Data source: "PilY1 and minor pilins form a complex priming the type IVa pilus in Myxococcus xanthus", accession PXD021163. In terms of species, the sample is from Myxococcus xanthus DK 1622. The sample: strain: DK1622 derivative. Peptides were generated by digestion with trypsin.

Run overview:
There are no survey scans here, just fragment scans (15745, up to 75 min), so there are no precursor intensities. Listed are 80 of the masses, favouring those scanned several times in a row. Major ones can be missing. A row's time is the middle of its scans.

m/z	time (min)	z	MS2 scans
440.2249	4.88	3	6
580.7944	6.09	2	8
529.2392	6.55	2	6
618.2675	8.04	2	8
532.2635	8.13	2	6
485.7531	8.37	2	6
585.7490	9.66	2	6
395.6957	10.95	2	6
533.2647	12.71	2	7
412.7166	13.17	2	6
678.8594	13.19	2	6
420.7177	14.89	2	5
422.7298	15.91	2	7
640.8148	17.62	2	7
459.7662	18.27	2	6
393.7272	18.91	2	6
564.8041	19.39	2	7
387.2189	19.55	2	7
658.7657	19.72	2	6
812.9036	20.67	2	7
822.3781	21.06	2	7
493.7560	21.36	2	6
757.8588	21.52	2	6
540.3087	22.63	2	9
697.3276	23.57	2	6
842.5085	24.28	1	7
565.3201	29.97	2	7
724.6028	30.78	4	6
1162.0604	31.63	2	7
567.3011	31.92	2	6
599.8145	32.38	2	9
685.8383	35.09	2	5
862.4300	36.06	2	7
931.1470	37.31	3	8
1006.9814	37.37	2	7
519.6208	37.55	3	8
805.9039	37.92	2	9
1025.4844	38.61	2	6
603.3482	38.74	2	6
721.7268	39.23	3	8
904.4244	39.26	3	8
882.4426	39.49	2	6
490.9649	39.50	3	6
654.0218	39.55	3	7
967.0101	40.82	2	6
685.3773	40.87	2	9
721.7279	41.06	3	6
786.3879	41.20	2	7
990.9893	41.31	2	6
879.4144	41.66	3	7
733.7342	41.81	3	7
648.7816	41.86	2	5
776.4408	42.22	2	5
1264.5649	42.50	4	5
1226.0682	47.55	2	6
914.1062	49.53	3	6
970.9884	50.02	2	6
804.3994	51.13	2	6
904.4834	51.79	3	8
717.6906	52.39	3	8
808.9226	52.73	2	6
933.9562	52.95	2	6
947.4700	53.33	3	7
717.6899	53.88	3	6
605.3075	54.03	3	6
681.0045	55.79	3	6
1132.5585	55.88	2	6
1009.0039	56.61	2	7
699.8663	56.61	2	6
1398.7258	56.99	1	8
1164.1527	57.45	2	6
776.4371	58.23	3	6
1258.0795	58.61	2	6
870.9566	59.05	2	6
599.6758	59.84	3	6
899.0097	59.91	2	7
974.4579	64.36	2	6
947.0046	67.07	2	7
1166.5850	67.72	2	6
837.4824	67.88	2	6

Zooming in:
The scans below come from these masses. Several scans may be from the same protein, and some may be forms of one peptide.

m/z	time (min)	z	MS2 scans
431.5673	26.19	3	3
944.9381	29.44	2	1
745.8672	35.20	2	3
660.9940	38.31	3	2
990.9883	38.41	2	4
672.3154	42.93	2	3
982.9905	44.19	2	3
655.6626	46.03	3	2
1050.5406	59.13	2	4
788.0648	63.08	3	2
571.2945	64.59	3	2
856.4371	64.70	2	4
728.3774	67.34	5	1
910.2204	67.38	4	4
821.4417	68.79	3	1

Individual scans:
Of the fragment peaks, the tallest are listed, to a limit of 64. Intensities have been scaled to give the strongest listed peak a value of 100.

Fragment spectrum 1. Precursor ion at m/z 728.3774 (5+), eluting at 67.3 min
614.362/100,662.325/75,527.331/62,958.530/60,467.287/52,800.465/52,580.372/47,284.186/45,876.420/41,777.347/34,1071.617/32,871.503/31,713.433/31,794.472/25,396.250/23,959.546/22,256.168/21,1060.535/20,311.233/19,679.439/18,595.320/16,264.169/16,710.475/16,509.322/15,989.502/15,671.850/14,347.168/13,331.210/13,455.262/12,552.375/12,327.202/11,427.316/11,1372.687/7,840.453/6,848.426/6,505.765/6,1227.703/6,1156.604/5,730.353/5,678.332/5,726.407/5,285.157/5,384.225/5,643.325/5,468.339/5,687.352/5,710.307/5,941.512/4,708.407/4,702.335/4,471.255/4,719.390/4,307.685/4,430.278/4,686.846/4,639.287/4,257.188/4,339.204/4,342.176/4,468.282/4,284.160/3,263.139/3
Best hit: LAAAGAGTLNTSQFSYVGQSLGGMQGVLSASVSPVVGR - highly likely
From: Lipoprotein (MXAN_7039, Q1CWS1)
Peaks accounted for: [(256.168, "b3"), (263.139, "int YV"), (264.169, "y5^2"), (284.160, "int VSP"), (285.157, "int VGQ"), (307.685, "y6^2"), (327.202, "b4"), (331.210, "y3"), (384.225, "b5"), (430.278, "y4"), (455.262, "b6"), (471.255, "y10-NH3^2"), (527.331, "y5"), (595.320, "b8-H2O"), (614.362, "y6"), (708.407, "b9-H2O"), (713.433, "y7"), (800.465, "y8"), (840.453, "b10"), (871.503, "y9"), (941.512, "b11"), (958.530, "y10"), (1071.617, "y11"), (1156.604, "b13"), (1227.703, "y13"), (1372.687, "b15-H2O")]

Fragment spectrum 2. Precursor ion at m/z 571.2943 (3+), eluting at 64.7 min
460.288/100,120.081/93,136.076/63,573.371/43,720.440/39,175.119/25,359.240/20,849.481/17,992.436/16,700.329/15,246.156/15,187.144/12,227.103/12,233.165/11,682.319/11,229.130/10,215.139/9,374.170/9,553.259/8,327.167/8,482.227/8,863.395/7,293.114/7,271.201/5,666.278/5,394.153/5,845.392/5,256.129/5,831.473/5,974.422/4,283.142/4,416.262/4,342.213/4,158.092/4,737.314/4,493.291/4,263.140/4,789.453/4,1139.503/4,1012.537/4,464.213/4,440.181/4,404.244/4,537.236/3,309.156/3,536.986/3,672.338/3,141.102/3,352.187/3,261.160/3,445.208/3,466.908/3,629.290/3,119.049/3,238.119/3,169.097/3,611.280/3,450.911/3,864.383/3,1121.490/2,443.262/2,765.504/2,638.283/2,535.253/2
Best hit: APGTPEFYEFITLAR - almost certain
From: Lipoprotein (MXAN_7039, Q1CWS1)
Peaks accounted for: [(120.081, "imm F"), (136.076, "imm Y"), (141.102, "a2"), (158.092, "y1-NH3"), (169.097, "b2"), (175.119, "y1"), (187.144, "int IT-CO"), (215.139, "int IT"), (227.103, "int PE"), (229.130, "y2-NH3"), (233.165, "int FI-CO"), (238.119, "int PGT-H2O"), (246.156, "y2"), (256.129, "int PGT"), (261.160, "int FI"), (293.114, "int YE"), (309.156, "b4-H2O"), (327.167, "b4"), (342.213, "y3-NH3"), (359.240, "y3"), (374.170, "int PEF"), (440.181, "int EFY"), (443.262, "y4-NH3"), (460.288, "y4"), (482.227, "int PGTPE"), (535.253, "b6-H2O"), (537.236, "int PEFY"), (553.259, "b6"), (573.371, "y5"), (629.290, "int PGTPEF"), (666.278, "int PEFYE"), (672.338, "a7"), (682.319, "b7-H2O"), (700.329, "b7"), (720.440, "y6"), (831.473, "y7-H2O"), (849.481, "y7"), (863.395, "b8"), (974.422, "b9-H2O"), (992.436, "b9"), (1012.537, "y8"), (1121.490, "b10-H2O"), (1139.503, "b10")]

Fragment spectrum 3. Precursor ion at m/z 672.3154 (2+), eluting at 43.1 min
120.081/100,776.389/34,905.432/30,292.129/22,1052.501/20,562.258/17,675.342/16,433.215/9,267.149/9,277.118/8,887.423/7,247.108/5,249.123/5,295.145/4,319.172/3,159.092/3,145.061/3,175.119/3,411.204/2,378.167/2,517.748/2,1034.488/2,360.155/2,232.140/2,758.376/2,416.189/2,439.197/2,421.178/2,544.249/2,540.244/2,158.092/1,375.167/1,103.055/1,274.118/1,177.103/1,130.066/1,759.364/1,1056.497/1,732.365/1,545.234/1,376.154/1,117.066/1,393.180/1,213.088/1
Best hit: SGFFETLENSGR - almost certain
From: Lipoprotein (MXAN_7039, Q1CWS1)
Peaks accounted for: [(117.066, "a2"), (120.081, "imm F"), (145.061, "b2"), (158.092, "y1-NH3"), (175.119, "y1"), (232.140, "y2"), (249.123, "int FE-CO"), (267.149, "int FF-CO"), (274.118, "b3-H2O"), (277.118, "int FE"), (292.129, "b3"), (295.145, "int FF"), (319.172, "y3"), (360.155, "int FET-H2O"), (378.167, "int FET"), (411.204, "a4"), (416.189, "y4-NH3"), (433.215, "y4"), (439.197, "b4"), (517.748, "y9-H2O^2"), (544.249, "y5-H2O"), (545.234, "y5-NH3"), (562.258, "y5"), (675.342, "y6"), (758.376, "y7-H2O"), (759.364, "y7-NH3"), (776.389, "y7"), (887.423, "y8-H2O"), (905.432, "y8"), (1034.488, "y9-H2O"), (1052.501, "y9")]

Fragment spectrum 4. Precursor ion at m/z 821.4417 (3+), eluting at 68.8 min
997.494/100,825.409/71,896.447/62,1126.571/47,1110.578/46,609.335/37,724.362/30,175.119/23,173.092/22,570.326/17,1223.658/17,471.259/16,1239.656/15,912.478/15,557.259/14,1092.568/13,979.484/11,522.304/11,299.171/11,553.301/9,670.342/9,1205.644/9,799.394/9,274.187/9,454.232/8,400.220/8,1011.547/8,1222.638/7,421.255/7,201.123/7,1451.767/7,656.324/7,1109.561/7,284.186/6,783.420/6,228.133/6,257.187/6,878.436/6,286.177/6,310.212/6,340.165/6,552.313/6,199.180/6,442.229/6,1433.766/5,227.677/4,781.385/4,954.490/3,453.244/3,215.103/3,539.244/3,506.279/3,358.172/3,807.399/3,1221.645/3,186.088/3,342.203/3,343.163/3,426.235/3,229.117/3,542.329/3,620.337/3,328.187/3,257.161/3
Best hit: TALNAVGGDLVDILLTATDSTFVR - almost certain
From: Lipoprotein (MXAN_7039, Q1CWS1)
Peaks accounted for: [(173.092, "b2"), (175.119, "y1"), (186.088, "int NA"), (201.123, "int DL-CO"), (215.103, "int VD"), (228.133, "int LN"), (229.117, "int DL"), (257.161, "y2-NH3"), (274.187, "y2"), (286.177, "b3"), (299.171, "int ALN"), (328.187, "int DLV"), (342.203, "int DIL"), (343.163, "int GGDL"), (400.220, "b4"), (421.255, "y3"), (453.244, "b5-H2O"), (454.232, "b5-NH3"), (471.259, "b5"), (522.304, "y4"), (542.329, "a6"), (552.313, "b6-H2O"), (553.301, "b6-NH3"), (570.326, "b6"), (609.335, "y5"), (724.362, "y6"), (781.385, "b9-H2O"), (799.394, "b9"), (807.399, "y7-H2O"), (825.409, "y7"), (878.436, "y8-H2O"), (896.447, "y8"), (912.478, "b10"), (979.484, "y9-H2O"), (997.494, "y9"), (1011.547, "b11"), (1092.568, "y10-H2O"), (1110.578, "y10"), (1126.571, "b12"), (1205.644, "y11-H2O"), (1221.645, "b13-H2O"), (1222.638, "b13-NH3"), (1223.658, "y11"), (1239.656, "b13"), (1433.766, "y13-H2O"), (1451.767, "y13")]

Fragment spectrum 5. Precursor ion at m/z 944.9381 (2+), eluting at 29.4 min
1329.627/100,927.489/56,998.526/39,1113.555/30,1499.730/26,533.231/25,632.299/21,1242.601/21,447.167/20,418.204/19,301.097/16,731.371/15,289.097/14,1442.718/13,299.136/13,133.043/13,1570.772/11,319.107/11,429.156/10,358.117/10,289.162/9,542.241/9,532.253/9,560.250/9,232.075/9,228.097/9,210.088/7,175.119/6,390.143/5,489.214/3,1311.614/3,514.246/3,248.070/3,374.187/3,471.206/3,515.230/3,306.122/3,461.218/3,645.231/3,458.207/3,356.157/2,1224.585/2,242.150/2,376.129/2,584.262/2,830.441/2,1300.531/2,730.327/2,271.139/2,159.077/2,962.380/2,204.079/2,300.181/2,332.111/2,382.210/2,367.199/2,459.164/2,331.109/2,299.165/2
Best hit: ASC[+57.0215]AGISEDAPVVVDENR - almost certain
From: Lipoprotein (MXAN_7039, Q1CWS1)
Peaks accounted for: [(133.043, "imm C(cam)"), (159.077, "b2"), (175.119, "y1"), (204.079, "int C[+57.0215]A-CO"), (232.075, "int C[+57.0215]A"), (242.150, "int AGI"), (248.070, "int SC[+57.0215]"), (289.097, "int C[+57.0215]AG"), (289.162, "y2"), (301.097, "b3-H2O"), (319.107, "b3"), (332.111, "int SED"), (376.129, "int SC[+57.0215]AG"), (390.143, "b4"), (418.204, "y3"), (429.156, "b5-H2O"), (447.167, "b5"), (532.253, "a6"), (533.231, "y4"), (542.241, "b6-H2O"), (560.250, "b6"), (632.299, "y5"), (731.371, "y6"), (830.441, "y7"), (927.489, "y8"), (962.380, "b10"), (998.526, "y9"), (1113.555, "y10"), (1224.585, "y11-H2O"), (1242.601, "y11"), (1311.614, "y12-H2O"), (1329.627, "y12"), (1442.718, "y13"), (1499.730, "y14"), (1570.772, "y15")]

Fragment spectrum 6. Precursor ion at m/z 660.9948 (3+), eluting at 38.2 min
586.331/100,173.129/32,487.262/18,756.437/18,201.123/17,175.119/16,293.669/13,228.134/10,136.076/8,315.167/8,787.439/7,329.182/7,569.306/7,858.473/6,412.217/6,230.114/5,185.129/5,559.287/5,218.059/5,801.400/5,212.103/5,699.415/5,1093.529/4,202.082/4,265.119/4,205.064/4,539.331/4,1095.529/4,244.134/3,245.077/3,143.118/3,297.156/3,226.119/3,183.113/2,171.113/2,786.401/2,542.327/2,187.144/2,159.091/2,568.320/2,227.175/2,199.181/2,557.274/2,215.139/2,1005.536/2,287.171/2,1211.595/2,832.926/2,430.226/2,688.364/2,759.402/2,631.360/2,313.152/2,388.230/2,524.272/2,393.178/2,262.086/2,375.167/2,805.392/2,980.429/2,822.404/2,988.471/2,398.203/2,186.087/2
Best hit: TVQTYLAEDGM[+15.9949]GLPTNVR - highly likely
From: Lipoprotein (MXAN_7039, Q1CWS1)
Peaks accounted for: [(136.076, "imm Y"), (143.118, "int GL-CO"), (171.113, "int GL"), (173.129, "a2"), (175.119, "y1"), (183.113, "b2-H2O"), (185.129, "int LA"), (201.123, "b2"), (205.064, "int GM[+15.9949]"), (212.103, "int QT-H2O"), (228.134, "int VQ"), (230.114, "int QT"), (245.077, "int ED"), (262.086, "int GM[+15.9949]G"), (265.119, "int TY"), (293.669, "y5^2"), (297.156, "int TNV-H2O"), (313.152, "int PTN"), (315.167, "int TNV"), (329.182, "b3"), (375.167, "int GM[+15.9949]GL"), (388.230, "y3"), (393.178, "int QTY"), (412.217, "b4-H2O"), (430.226, "b4"), (568.320, "y5-H2O"), (569.306, "y5-NH3"), (586.331, "y5"), (688.364, "b6-H2O"), (699.415, "y6"), (756.437, "y7"), (759.402, "b7-H2O"), (1211.595, "y12-CH4SO")]

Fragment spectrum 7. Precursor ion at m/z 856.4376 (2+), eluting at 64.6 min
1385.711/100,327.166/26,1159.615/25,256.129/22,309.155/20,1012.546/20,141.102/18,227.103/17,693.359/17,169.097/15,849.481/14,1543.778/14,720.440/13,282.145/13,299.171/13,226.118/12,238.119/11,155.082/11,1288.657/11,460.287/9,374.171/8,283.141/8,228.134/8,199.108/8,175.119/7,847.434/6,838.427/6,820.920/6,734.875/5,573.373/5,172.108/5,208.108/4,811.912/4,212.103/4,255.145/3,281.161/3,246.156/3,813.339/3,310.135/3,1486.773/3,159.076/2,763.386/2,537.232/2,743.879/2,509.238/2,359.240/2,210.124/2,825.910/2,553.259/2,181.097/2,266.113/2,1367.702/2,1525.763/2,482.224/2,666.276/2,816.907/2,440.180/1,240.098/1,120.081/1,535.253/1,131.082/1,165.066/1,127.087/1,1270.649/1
The same neutral mass as scan 2, in a different charge state and at about the same time. The peaks in common include scan 2's y1, y2, y3, y4, y5, y6, y7 and y8.
Best hit: APGTPEFYEFITLAR - almost certain
From: Lipoprotein (MXAN_7039, Q1CWS1)
Peaks accounted for: [(120.081, "imm F"), (127.087, "int PG-CO"), (131.082, "int GT-CO"), (141.102, "a2"), (155.082, "int PG"), (159.076, "int GT"), (169.097, "b2"), (175.119, "y1"), (181.097, "int TP-H2O"), (199.108, "int TP"), (208.108, "b3-H2O"), (226.118, "b3"), (227.103, "int PE"), (238.119, "int PGT-H2O"), (246.156, "y2"), (256.129, "int PGT"), (299.171, "a4"), (309.155, "b4-H2O"), (327.166, "b4"), (359.240, "y3"), (374.171, "int PEF"), (440.180, "int EFY"), (460.287, "y4"), (482.224, "int PGTPE"), (535.253, "b6-H2O"), (537.232, "int PEFY"), (553.259, "b6"), (573.373, "y5"), (666.276, "int PEFYE"), (693.359, "y11^2"), (720.440, "y6"), (734.875, "y12-H2O^2"), (743.879, "y12^2"), (763.386, "y13-H2O^2"), (811.912, "y14-H2O^2"), (820.920, "y14^2"), (847.434, "p-H2O^2"), (849.481, "y7"), (1012.546, "y8"), (1159.615, "y9"), (1270.649, "y10-H2O"), (1288.657, "y10"), (1367.702, "y11-H2O"), (1385.711, "y11"), (1525.763, "y13-H2O"), (1543.778, "y13")]

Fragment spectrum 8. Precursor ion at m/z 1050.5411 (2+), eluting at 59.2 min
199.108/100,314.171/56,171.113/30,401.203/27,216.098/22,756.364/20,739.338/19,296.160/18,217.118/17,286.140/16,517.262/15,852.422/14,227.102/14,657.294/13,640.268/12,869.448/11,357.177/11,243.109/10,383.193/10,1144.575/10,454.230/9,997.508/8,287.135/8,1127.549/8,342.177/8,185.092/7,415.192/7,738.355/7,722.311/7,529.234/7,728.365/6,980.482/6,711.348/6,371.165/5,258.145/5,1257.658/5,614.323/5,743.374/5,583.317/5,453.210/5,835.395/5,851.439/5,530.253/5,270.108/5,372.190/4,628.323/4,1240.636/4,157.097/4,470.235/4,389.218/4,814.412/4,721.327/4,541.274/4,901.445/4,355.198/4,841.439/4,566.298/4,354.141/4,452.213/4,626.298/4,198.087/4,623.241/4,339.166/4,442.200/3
Best hit: NTAQNQVIQFLNTGVASPTP - almost certain
From: Lipoprotein (MXAN_7039, Q1CWS1)
Peaks accounted for: [(157.097, "int GV"), (171.113, "int VA"), (185.092, "int SP"), (198.087, "b2-H2O"), (199.108, "y2-H2O"), (216.098, "b2"), (217.118, "y2"), (243.109, "int QN"), (258.145, "int TGV"), (270.108, "b3-NH3"), (286.140, "int SPT"), (287.135, "b3"), (296.160, "y3-H2O"), (314.171, "y3"), (342.177, "int NQV"), (355.198, "int VASP"), (357.177, "int ASPT"), (371.165, "int QNQ"), (372.190, "int NTGV"), (383.193, "y4-H2O"), (389.218, "int IQF"), (401.203, "y4"), (415.192, "b4"), (454.230, "y5-H2O"), (470.235, "int QNQV"), (529.234, "b5"), (640.268, "b6-NH3"), (657.294, "b6"), (728.365, "a7"), (738.355, "b7-H2O"), (739.338, "b7-NH3"), (756.364, "b7"), (851.439, "b8-H2O"), (852.422, "b8-NH3"), (869.448, "b8"), (980.482, "b9-NH3"), (997.508, "b9"), (1127.549, "b10-NH3"), (1144.575, "b10"), (1240.636, "b11-NH3"), (1257.658, "b11")]

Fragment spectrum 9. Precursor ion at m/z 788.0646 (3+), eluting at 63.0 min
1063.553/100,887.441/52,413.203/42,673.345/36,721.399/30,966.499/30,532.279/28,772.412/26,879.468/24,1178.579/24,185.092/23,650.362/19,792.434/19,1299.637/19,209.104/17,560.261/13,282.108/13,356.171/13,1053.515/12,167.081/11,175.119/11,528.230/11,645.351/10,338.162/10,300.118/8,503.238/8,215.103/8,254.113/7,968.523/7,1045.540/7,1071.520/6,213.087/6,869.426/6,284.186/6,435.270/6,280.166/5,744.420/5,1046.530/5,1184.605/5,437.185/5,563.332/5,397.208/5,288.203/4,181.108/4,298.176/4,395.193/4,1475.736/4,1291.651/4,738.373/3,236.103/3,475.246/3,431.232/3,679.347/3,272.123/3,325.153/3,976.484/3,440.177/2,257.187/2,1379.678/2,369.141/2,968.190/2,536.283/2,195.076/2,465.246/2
Best hit: HAFFGIVDPSLDPSSAASQFLR - almost certain
From: Lipoprotein (MXAN_7039, Q1CWS1)
Peaks accounted for: [(167.081, "int PS-H2O"), (175.119, "y1"), (181.108, "a2"), (185.092, "int PS"), (209.104, "b2"), (213.087, "int DP"), (215.103, "int VD"), (254.113, "int PSS-H2O"), (272.123, "int PSS"), (280.166, "int PSL-H2O"), (282.108, "int DPS-H2O"), (288.203, "y2"), (298.176, "int PSL"), (300.118, "int DPS"), (338.162, "b3-H2O"), (356.171, "b3"), (413.203, "int DPSL"), (431.232, "y8-H2O^2"), (435.270, "y3"), (465.246, "int FFGI"), (475.246, "a4"), (503.238, "b4"), (532.279, "y10^2"), (560.261, "b5"), (563.332, "y4"), (645.351, "a6"), (650.362, "y5"), (673.345, "b6"), (721.399, "y6"), (738.373, "y14^2"), (744.420, "a7"), (772.412, "b7"), (792.434, "y7"), (869.426, "b8-H2O"), (879.468, "y8"), (887.441, "b8"), (966.499, "y9"), (1045.540, "y10-H2O"), (1046.530, "y10-NH3"), (1053.515, "b10-H2O"), (1063.553, "y10"), (1071.520, "b10"), (1178.579, "y11"), (1184.605, "b11"), (1291.651, "y12"), (1299.637, "b12"), (1475.736, "y14")]

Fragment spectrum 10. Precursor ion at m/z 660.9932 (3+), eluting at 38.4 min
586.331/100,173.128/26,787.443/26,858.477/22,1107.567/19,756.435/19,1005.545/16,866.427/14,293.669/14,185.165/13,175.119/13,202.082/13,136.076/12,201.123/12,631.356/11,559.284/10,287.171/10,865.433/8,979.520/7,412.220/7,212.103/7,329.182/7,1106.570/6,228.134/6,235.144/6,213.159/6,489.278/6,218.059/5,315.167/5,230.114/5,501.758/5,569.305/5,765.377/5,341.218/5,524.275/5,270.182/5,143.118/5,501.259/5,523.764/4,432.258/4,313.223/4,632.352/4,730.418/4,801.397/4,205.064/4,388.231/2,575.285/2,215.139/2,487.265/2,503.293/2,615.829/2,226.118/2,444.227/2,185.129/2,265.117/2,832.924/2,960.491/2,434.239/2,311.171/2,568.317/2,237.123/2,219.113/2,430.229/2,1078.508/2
The same precursor as scan 6 and at about the same time. Shared peaks include scan 6's b2, b3, b4, y1, y3, y5, y5^2 and y7.
Best hit: TVQTYLAEDGM[+15.9949]GLPTNVR - almost certain
From: Lipoprotein (MXAN_7039, Q1CWS1)
Peaks accounted for: [(136.076, "imm Y"), (173.128, "a2"), (175.119, "y1"), (185.129, "int LA"), (201.123, "b2"), (205.064, "int GM[+15.9949]"), (212.103, "int QT-H2O"), (228.134, "int VQ"), (230.114, "int QT"), (237.123, "int TY-CO"), (265.117, "int TY"), (293.669, "y5^2"), (311.171, "b3-H2O"), (315.167, "int TNV"), (329.182, "b3"), (388.231, "y3"), (412.220, "b4-H2O"), (430.229, "b4"), (489.278, "y4"), (568.317, "y5-H2O"), (569.305, "y5-NH3"), (575.285, "b5-H2O"), (586.331, "y5"), (756.435, "y7"), (960.491, "y9"), (1078.508, "b10")]

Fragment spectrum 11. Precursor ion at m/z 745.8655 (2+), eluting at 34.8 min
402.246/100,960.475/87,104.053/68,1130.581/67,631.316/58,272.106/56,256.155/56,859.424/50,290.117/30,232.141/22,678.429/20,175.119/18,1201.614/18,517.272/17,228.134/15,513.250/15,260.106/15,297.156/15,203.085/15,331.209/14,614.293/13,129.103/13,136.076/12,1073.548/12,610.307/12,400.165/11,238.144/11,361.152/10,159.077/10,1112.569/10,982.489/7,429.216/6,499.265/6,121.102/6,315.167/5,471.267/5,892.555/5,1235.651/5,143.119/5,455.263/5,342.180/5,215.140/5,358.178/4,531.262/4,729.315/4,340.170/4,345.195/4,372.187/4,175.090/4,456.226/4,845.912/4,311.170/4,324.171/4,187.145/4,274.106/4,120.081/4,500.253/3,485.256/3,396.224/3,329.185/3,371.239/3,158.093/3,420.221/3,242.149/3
Best hit: GTMAGLTLDNDAVGR - almost certain
From: Lipoprotein (MXAN_7039, Q1CWS1)
Peaks accounted for: [(104.053, "imm M"), (158.093, "y1-NH3"), (159.077, "b2"), (175.090, "int MA-CO"), (175.119, "y1"), (187.145, "int LT-CO"), (203.085, "int MA"), (215.140, "int LT"), (228.134, "int AVG"), (232.141, "y2"), (242.149, "int AGL"), (260.106, "int MAG"), (272.106, "b3-H2O"), (290.117, "b3"), (331.209, "y3"), (361.152, "b4"), (400.165, "b5-H2O"), (402.246, "y4"), (499.265, "y5-H2O"), (500.253, "y5-NH3"), (513.250, "b6-H2O"), (517.272, "y5"), (531.262, "b6"), (614.293, "b7-H2O"), (631.316, "y6"), (729.315, "y7-NH3"), (859.424, "y8"), (960.475, "y9"), (1073.548, "y10"), (1112.569, "y11-H2O"), (1130.581, "y11"), (1201.614, "y12")]

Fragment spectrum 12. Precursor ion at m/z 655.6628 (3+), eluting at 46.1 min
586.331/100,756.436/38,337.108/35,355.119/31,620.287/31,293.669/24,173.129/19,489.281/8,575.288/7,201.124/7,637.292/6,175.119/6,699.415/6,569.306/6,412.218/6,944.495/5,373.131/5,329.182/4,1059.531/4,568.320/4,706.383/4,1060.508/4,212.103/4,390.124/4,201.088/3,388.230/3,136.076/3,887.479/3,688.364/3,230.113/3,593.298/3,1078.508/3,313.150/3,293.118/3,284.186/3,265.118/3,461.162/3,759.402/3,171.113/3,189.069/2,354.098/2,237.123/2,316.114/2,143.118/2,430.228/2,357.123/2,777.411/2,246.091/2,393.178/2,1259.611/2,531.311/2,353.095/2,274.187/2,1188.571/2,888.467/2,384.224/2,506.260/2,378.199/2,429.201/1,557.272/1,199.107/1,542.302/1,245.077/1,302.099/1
Compared with scan 10, this peptide measures about 15.99 Da lighter. Shared peaks include scan 10's b4, b10, y1, y3, y4, y5, y5^2 and y7. Shifted by that mass: that scan's y9 to 944.495.
Best hit: TVQTYLAEDGMGLPTNVR - almost certain
From: Lipoprotein (MXAN_7039, Q1CWS1)
Peaks accounted for: [(136.076, "imm Y"), (143.118, "int GL-CO"), (171.113, "int GL"), (173.129, "a2"), (175.119, "y1"), (189.069, "int GM"), (199.107, "int PT"), (201.088, "int AE"), (201.124, "b2"), (212.103, "int QT-H2O"), (230.113, "int QT"), (237.123, "int TY-CO"), (245.077, "int ED"), (246.091, "int GMG"), (265.118, "int TY"), (274.187, "y2"), (293.669, "y5^2"), (302.099, "int EDG"), (313.150, "int PTN"), (316.114, "int AED"), (329.182, "b3"), (388.230, "y3"), (393.178, "int QTY"), (412.218, "b4-H2O"), (429.201, "int LAED"), (430.228, "b4"), (489.281, "y4"), (506.260, "int QTYL"), (568.320, "y5-H2O"), (569.306, "y5-NH3"), (575.288, "b5-H2O"), (586.331, "y5"), (593.298, "b5"), (688.364, "b6-H2O"), (699.415, "y6"), (706.383, "b6"), (756.436, "y7"), (759.402, "b7-H2O"), (777.411, "b7"), (887.479, "y8"), (944.495, "y9"), (1059.531, "y10"), (1060.508, "b10-H2O"), (1078.508, "b10"), (1188.571, "y11"), (1259.611, "y12")]

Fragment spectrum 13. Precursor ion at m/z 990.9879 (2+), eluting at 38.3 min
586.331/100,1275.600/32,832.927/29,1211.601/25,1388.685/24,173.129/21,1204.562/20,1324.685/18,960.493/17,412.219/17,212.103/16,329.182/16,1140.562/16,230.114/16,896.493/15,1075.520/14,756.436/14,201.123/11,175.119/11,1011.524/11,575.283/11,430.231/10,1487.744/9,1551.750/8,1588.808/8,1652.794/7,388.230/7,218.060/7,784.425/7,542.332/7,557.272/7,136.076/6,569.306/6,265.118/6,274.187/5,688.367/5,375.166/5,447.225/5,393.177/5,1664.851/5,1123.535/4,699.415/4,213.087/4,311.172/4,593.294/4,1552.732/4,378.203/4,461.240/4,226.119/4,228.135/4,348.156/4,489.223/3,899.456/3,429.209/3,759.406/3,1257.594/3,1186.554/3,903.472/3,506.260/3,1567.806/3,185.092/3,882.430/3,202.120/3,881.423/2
Same neutral mass as scan 6, in a different charge state and at about the same time. Shared peaks include that scan's b2, b3, b4, y1, y3, y5, y6 and y7.
Best hit: TVQTYLAEDGM[+15.9949]GLPTNVR - almost certain
From: Lipoprotein (MXAN_7039, Q1CWS1)
Peaks accounted for: [(136.076, "imm Y"), (173.129, "a2"), (175.119, "y1"), (201.123, "b2"), (202.120, "int QT-CO"), (212.103, "int QT-H2O"), (228.135, "int VQ"), (230.114, "int QT"), (265.118, "int TY"), (274.187, "y2"), (311.172, "b3-H2O"), (329.182, "b3"), (375.166, "int QTY-H2O"), (378.203, "int TYL"), (388.230, "y3"), (393.177, "int QTY"), (412.219, "b4-H2O"), (430.231, "b4"), (506.260, "int QTYL"), (569.306, "y5-NH3"), (575.283, "b5-H2O"), (586.331, "y5"), (593.294, "b5"), (688.367, "b6-H2O"), (699.415, "y6"), (756.436, "y7"), (759.406, "b7-H2O"), (896.493, "y9-CH4SO"), (903.472, "y8"), (960.493, "y9"), (1011.524, "y10-CH4SO"), (1075.520, "y10"), (1140.562, "y11-CH4SO"), (1186.554, "y11-H2O"), (1204.562, "y11"), (1211.601, "y12-CH4SO"), (1257.594, "y12-H2O"), (1275.600, "y12"), (1324.685, "y13-CH4SO"), (1388.685, "y13"), (1487.744, "y14-CH4SO"), (1551.750, "y14"), (1652.794, "y15")]
Probable second peptide in the scan: GC[+57.0215]VPPTLDELDGNAPGQIK/2 at m/z 990.99, with b2 218.060, y5 542.332, y9 899.456, y15 1567.806, y16 1664.851

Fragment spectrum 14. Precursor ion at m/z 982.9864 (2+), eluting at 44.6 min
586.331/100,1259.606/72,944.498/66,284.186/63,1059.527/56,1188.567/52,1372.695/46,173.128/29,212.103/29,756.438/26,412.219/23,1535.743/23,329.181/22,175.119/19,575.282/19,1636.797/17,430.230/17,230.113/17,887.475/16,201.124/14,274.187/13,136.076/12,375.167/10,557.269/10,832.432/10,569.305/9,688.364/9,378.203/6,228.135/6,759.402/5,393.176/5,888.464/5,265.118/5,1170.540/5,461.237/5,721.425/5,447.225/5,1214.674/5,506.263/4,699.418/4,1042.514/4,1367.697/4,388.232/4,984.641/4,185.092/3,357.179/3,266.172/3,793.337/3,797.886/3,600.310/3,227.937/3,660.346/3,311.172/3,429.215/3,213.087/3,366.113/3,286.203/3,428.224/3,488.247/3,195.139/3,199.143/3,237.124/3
Same neutral mass as scan 12, at another charge. Shared peaks include that scan's y5, y6, y7, y8, y9, y10, y11 and y12.
Best hit: TVQTYLAEDGMGLPTNVR - almost certain
From: Lipoprotein (MXAN_7039, Q1CWS1)
Peaks accounted for: [(136.076, "imm Y"), (173.128, "a2"), (175.119, "y1"), (201.124, "b2"), (212.103, "int QT-H2O"), (228.135, "int VQ"), (230.113, "int QT"), (237.124, "int TY-CO"), (265.118, "int TY"), (274.187, "y2"), (311.172, "b3-H2O"), (329.181, "b3"), (375.167, "int QTY-H2O"), (378.203, "int TYL"), (388.232, "y3"), (393.176, "int QTY"), (412.219, "b4-H2O"), (430.230, "b4"), (506.263, "int QTYL"), (569.305, "y5-NH3"), (575.282, "b5-H2O"), (586.331, "y5"), (688.364, "b6-H2O"), (699.418, "y6"), (756.438, "y7"), (759.402, "b7-H2O"), (887.475, "y8"), (944.498, "y9"), (1059.527, "y10"), (1188.567, "y11"), (1259.606, "y12"), (1372.695, "y13"), (1535.743, "y14"), (1636.797, "y15")]

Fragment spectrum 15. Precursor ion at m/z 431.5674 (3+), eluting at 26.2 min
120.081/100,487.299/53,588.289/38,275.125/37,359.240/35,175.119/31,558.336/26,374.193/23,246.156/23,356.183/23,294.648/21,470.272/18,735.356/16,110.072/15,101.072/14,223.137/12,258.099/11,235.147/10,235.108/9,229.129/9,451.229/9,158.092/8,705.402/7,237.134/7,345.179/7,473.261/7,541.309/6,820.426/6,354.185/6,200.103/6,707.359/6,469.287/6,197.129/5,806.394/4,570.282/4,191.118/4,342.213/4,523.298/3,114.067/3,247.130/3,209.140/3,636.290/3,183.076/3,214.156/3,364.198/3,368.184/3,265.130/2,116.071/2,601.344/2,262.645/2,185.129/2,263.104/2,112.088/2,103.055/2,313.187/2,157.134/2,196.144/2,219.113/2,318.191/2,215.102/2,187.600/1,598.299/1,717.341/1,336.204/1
Best hit: HHVVDFAQLAR - almost certain
From: Lipoprotein (MXAN_7039, Q1CWS1)
Peaks accounted for: [(101.072, "imm Q"), (110.072, "imm H"), (112.088, "imm R-NH3"), (120.081, "imm F"), (157.134, "int LA-CO"), (158.092, "y1-NH3"), (175.119, "y1"), (185.129, "int LA"), (187.600, "b3^2"), (191.118, "int FA-CO"), (200.103, "int AQ"), (215.102, "int VD"), (219.113, "int FA"), (229.129, "y2-NH3"), (235.108, "int DF-CO"), (237.134, "b4^2"), (246.156, "y2"), (247.130, "a2"), (263.104, "int DF"), (275.125, "b2"), (294.648, "b5^2"), (313.187, "int AQL"), (336.204, "int HVV"), (342.213, "y3-NH3"), (356.183, "b3-H2O"), (359.240, "y3"), (368.184, "b6^2"), (374.193, "b3"), (451.229, "int HVVD"), (469.287, "y4-H2O"), (470.272, "y4-NH3"), (473.261, "b4"), (487.299, "y4"), (541.309, "y5-NH3"), (558.336, "y5"), (570.282, "b5-H2O"), (588.289, "b5"), (705.402, "y6"), (707.359, "a6"), (717.341, "b6-H2O"), (735.356, "b6"), (806.394, "b7"), (820.426, "y7")]

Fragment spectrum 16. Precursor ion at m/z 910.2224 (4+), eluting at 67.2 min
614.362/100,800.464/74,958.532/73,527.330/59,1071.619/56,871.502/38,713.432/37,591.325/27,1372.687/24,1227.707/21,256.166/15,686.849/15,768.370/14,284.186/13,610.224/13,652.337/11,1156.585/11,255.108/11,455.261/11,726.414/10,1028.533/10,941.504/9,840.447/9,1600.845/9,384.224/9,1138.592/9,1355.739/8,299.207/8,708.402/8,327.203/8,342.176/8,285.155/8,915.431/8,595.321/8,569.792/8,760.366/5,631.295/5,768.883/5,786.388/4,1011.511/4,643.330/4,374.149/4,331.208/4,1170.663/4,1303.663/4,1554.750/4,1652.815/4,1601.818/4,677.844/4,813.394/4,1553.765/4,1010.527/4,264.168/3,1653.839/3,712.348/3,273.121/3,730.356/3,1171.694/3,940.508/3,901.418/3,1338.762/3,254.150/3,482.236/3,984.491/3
The same neutral mass as scan 1, at another charge and at about the same time. The peaks in common include scan 1's y5^2, y6, y7, y8, y9, y10, y11 and y13.
Best hit: LAAAGAGTLNTSQFSYVGQSLGGMQGVLSASVSPVVGR - almost certain
From: Lipoprotein (MXAN_7039, Q1CWS1)
Peaks accounted for: [(255.108, "int GQS-H2O"), (256.166, "b3"), (264.168, "y5^2"), (273.121, "int GQS"), (285.155, "int VGQ"), (299.207, "a4"), (327.203, "b4"), (331.208, "y3"), (374.149, "int GGMQ"), (384.224, "b5"), (455.261, "b6"), (527.330, "y5"), (595.321, "b8-H2O"), (614.362, "y6"), (708.402, "b9-H2O"), (713.432, "y7"), (726.414, "b9"), (800.464, "y8"), (840.447, "b10"), (871.502, "y9"), (940.508, "y10-H2O"), (941.504, "b11"), (958.532, "y10"), (1010.527, "b12-H2O"), (1011.511, "b12-NH3"), (1028.533, "b12"), (1071.619, "y11"), (1138.592, "b13-H2O"), (1156.585, "b13"), (1227.707, "y13"), (1303.663, "b14"), (1372.687, "b15-H2O"), (1553.765, "b16"), (1600.845, "y17"), (1652.815, "b17")]

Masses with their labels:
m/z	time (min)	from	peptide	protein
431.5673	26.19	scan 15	HHVVDFAQLAR	Lipoprotein (Q1CWS1)
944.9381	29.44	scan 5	ASC[+57.0215]AGISEDAPVVVDENR	Lipoprotein (Q1CWS1)
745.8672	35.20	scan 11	GTMAGLTLDNDAVGR	Lipoprotein (Q1CWS1)
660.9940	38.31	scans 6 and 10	TVQTYLAEDGM[+15.9949]GLPTNVR	Lipoprotein (Q1CWS1)
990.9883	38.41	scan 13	TVQTYLAEDGM[+15.9949]GLPTNVR	Lipoprotein (Q1CWS1)
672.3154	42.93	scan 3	SGFFETLENSGR	Lipoprotein (Q1CWS1)
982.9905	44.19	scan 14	TVQTYLAEDGMGLPTNVR	Lipoprotein (Q1CWS1)
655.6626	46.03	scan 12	TVQTYLAEDGMGLPTNVR	Lipoprotein (Q1CWS1)
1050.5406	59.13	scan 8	NTAQNQVIQFLNTGVASPTP	Lipoprotein (Q1CWS1)
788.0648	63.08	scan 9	HAFFGIVDPSLDPSSAASQFLR	Lipoprotein (Q1CWS1)
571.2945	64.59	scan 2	APGTPEFYEFITLAR	Lipoprotein (Q1CWS1)
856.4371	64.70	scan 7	APGTPEFYEFITLAR	Lipoprotein (Q1CWS1)
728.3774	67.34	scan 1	LAAAGAGTLNTSQFSYVGQSLGGMQGVLSASVSPVVGR	Lipoprotein (Q1CWS1)
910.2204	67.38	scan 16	LAAAGAGTLNTSQFSYVGQSLGGMQGVLSASVSPVVGR	Lipoprotein (Q1CWS1)
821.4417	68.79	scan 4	TALNAVGGDLVDILLTATDSTFVR	Lipoprotein (Q1CWS1)

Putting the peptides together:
- Scans 1, 2, 3, 4, 5, 6, 7, 8, 9, 10, 11, 12, 13, 14, 15 and 16: 10 peptides of Lipoprotein (MXAN_7039, Q1CWS1). These scans cover residues 551-565, 652-669, 780-790, 801-862, 865-891, 953-992 and 996-1015 of its 1015 residues.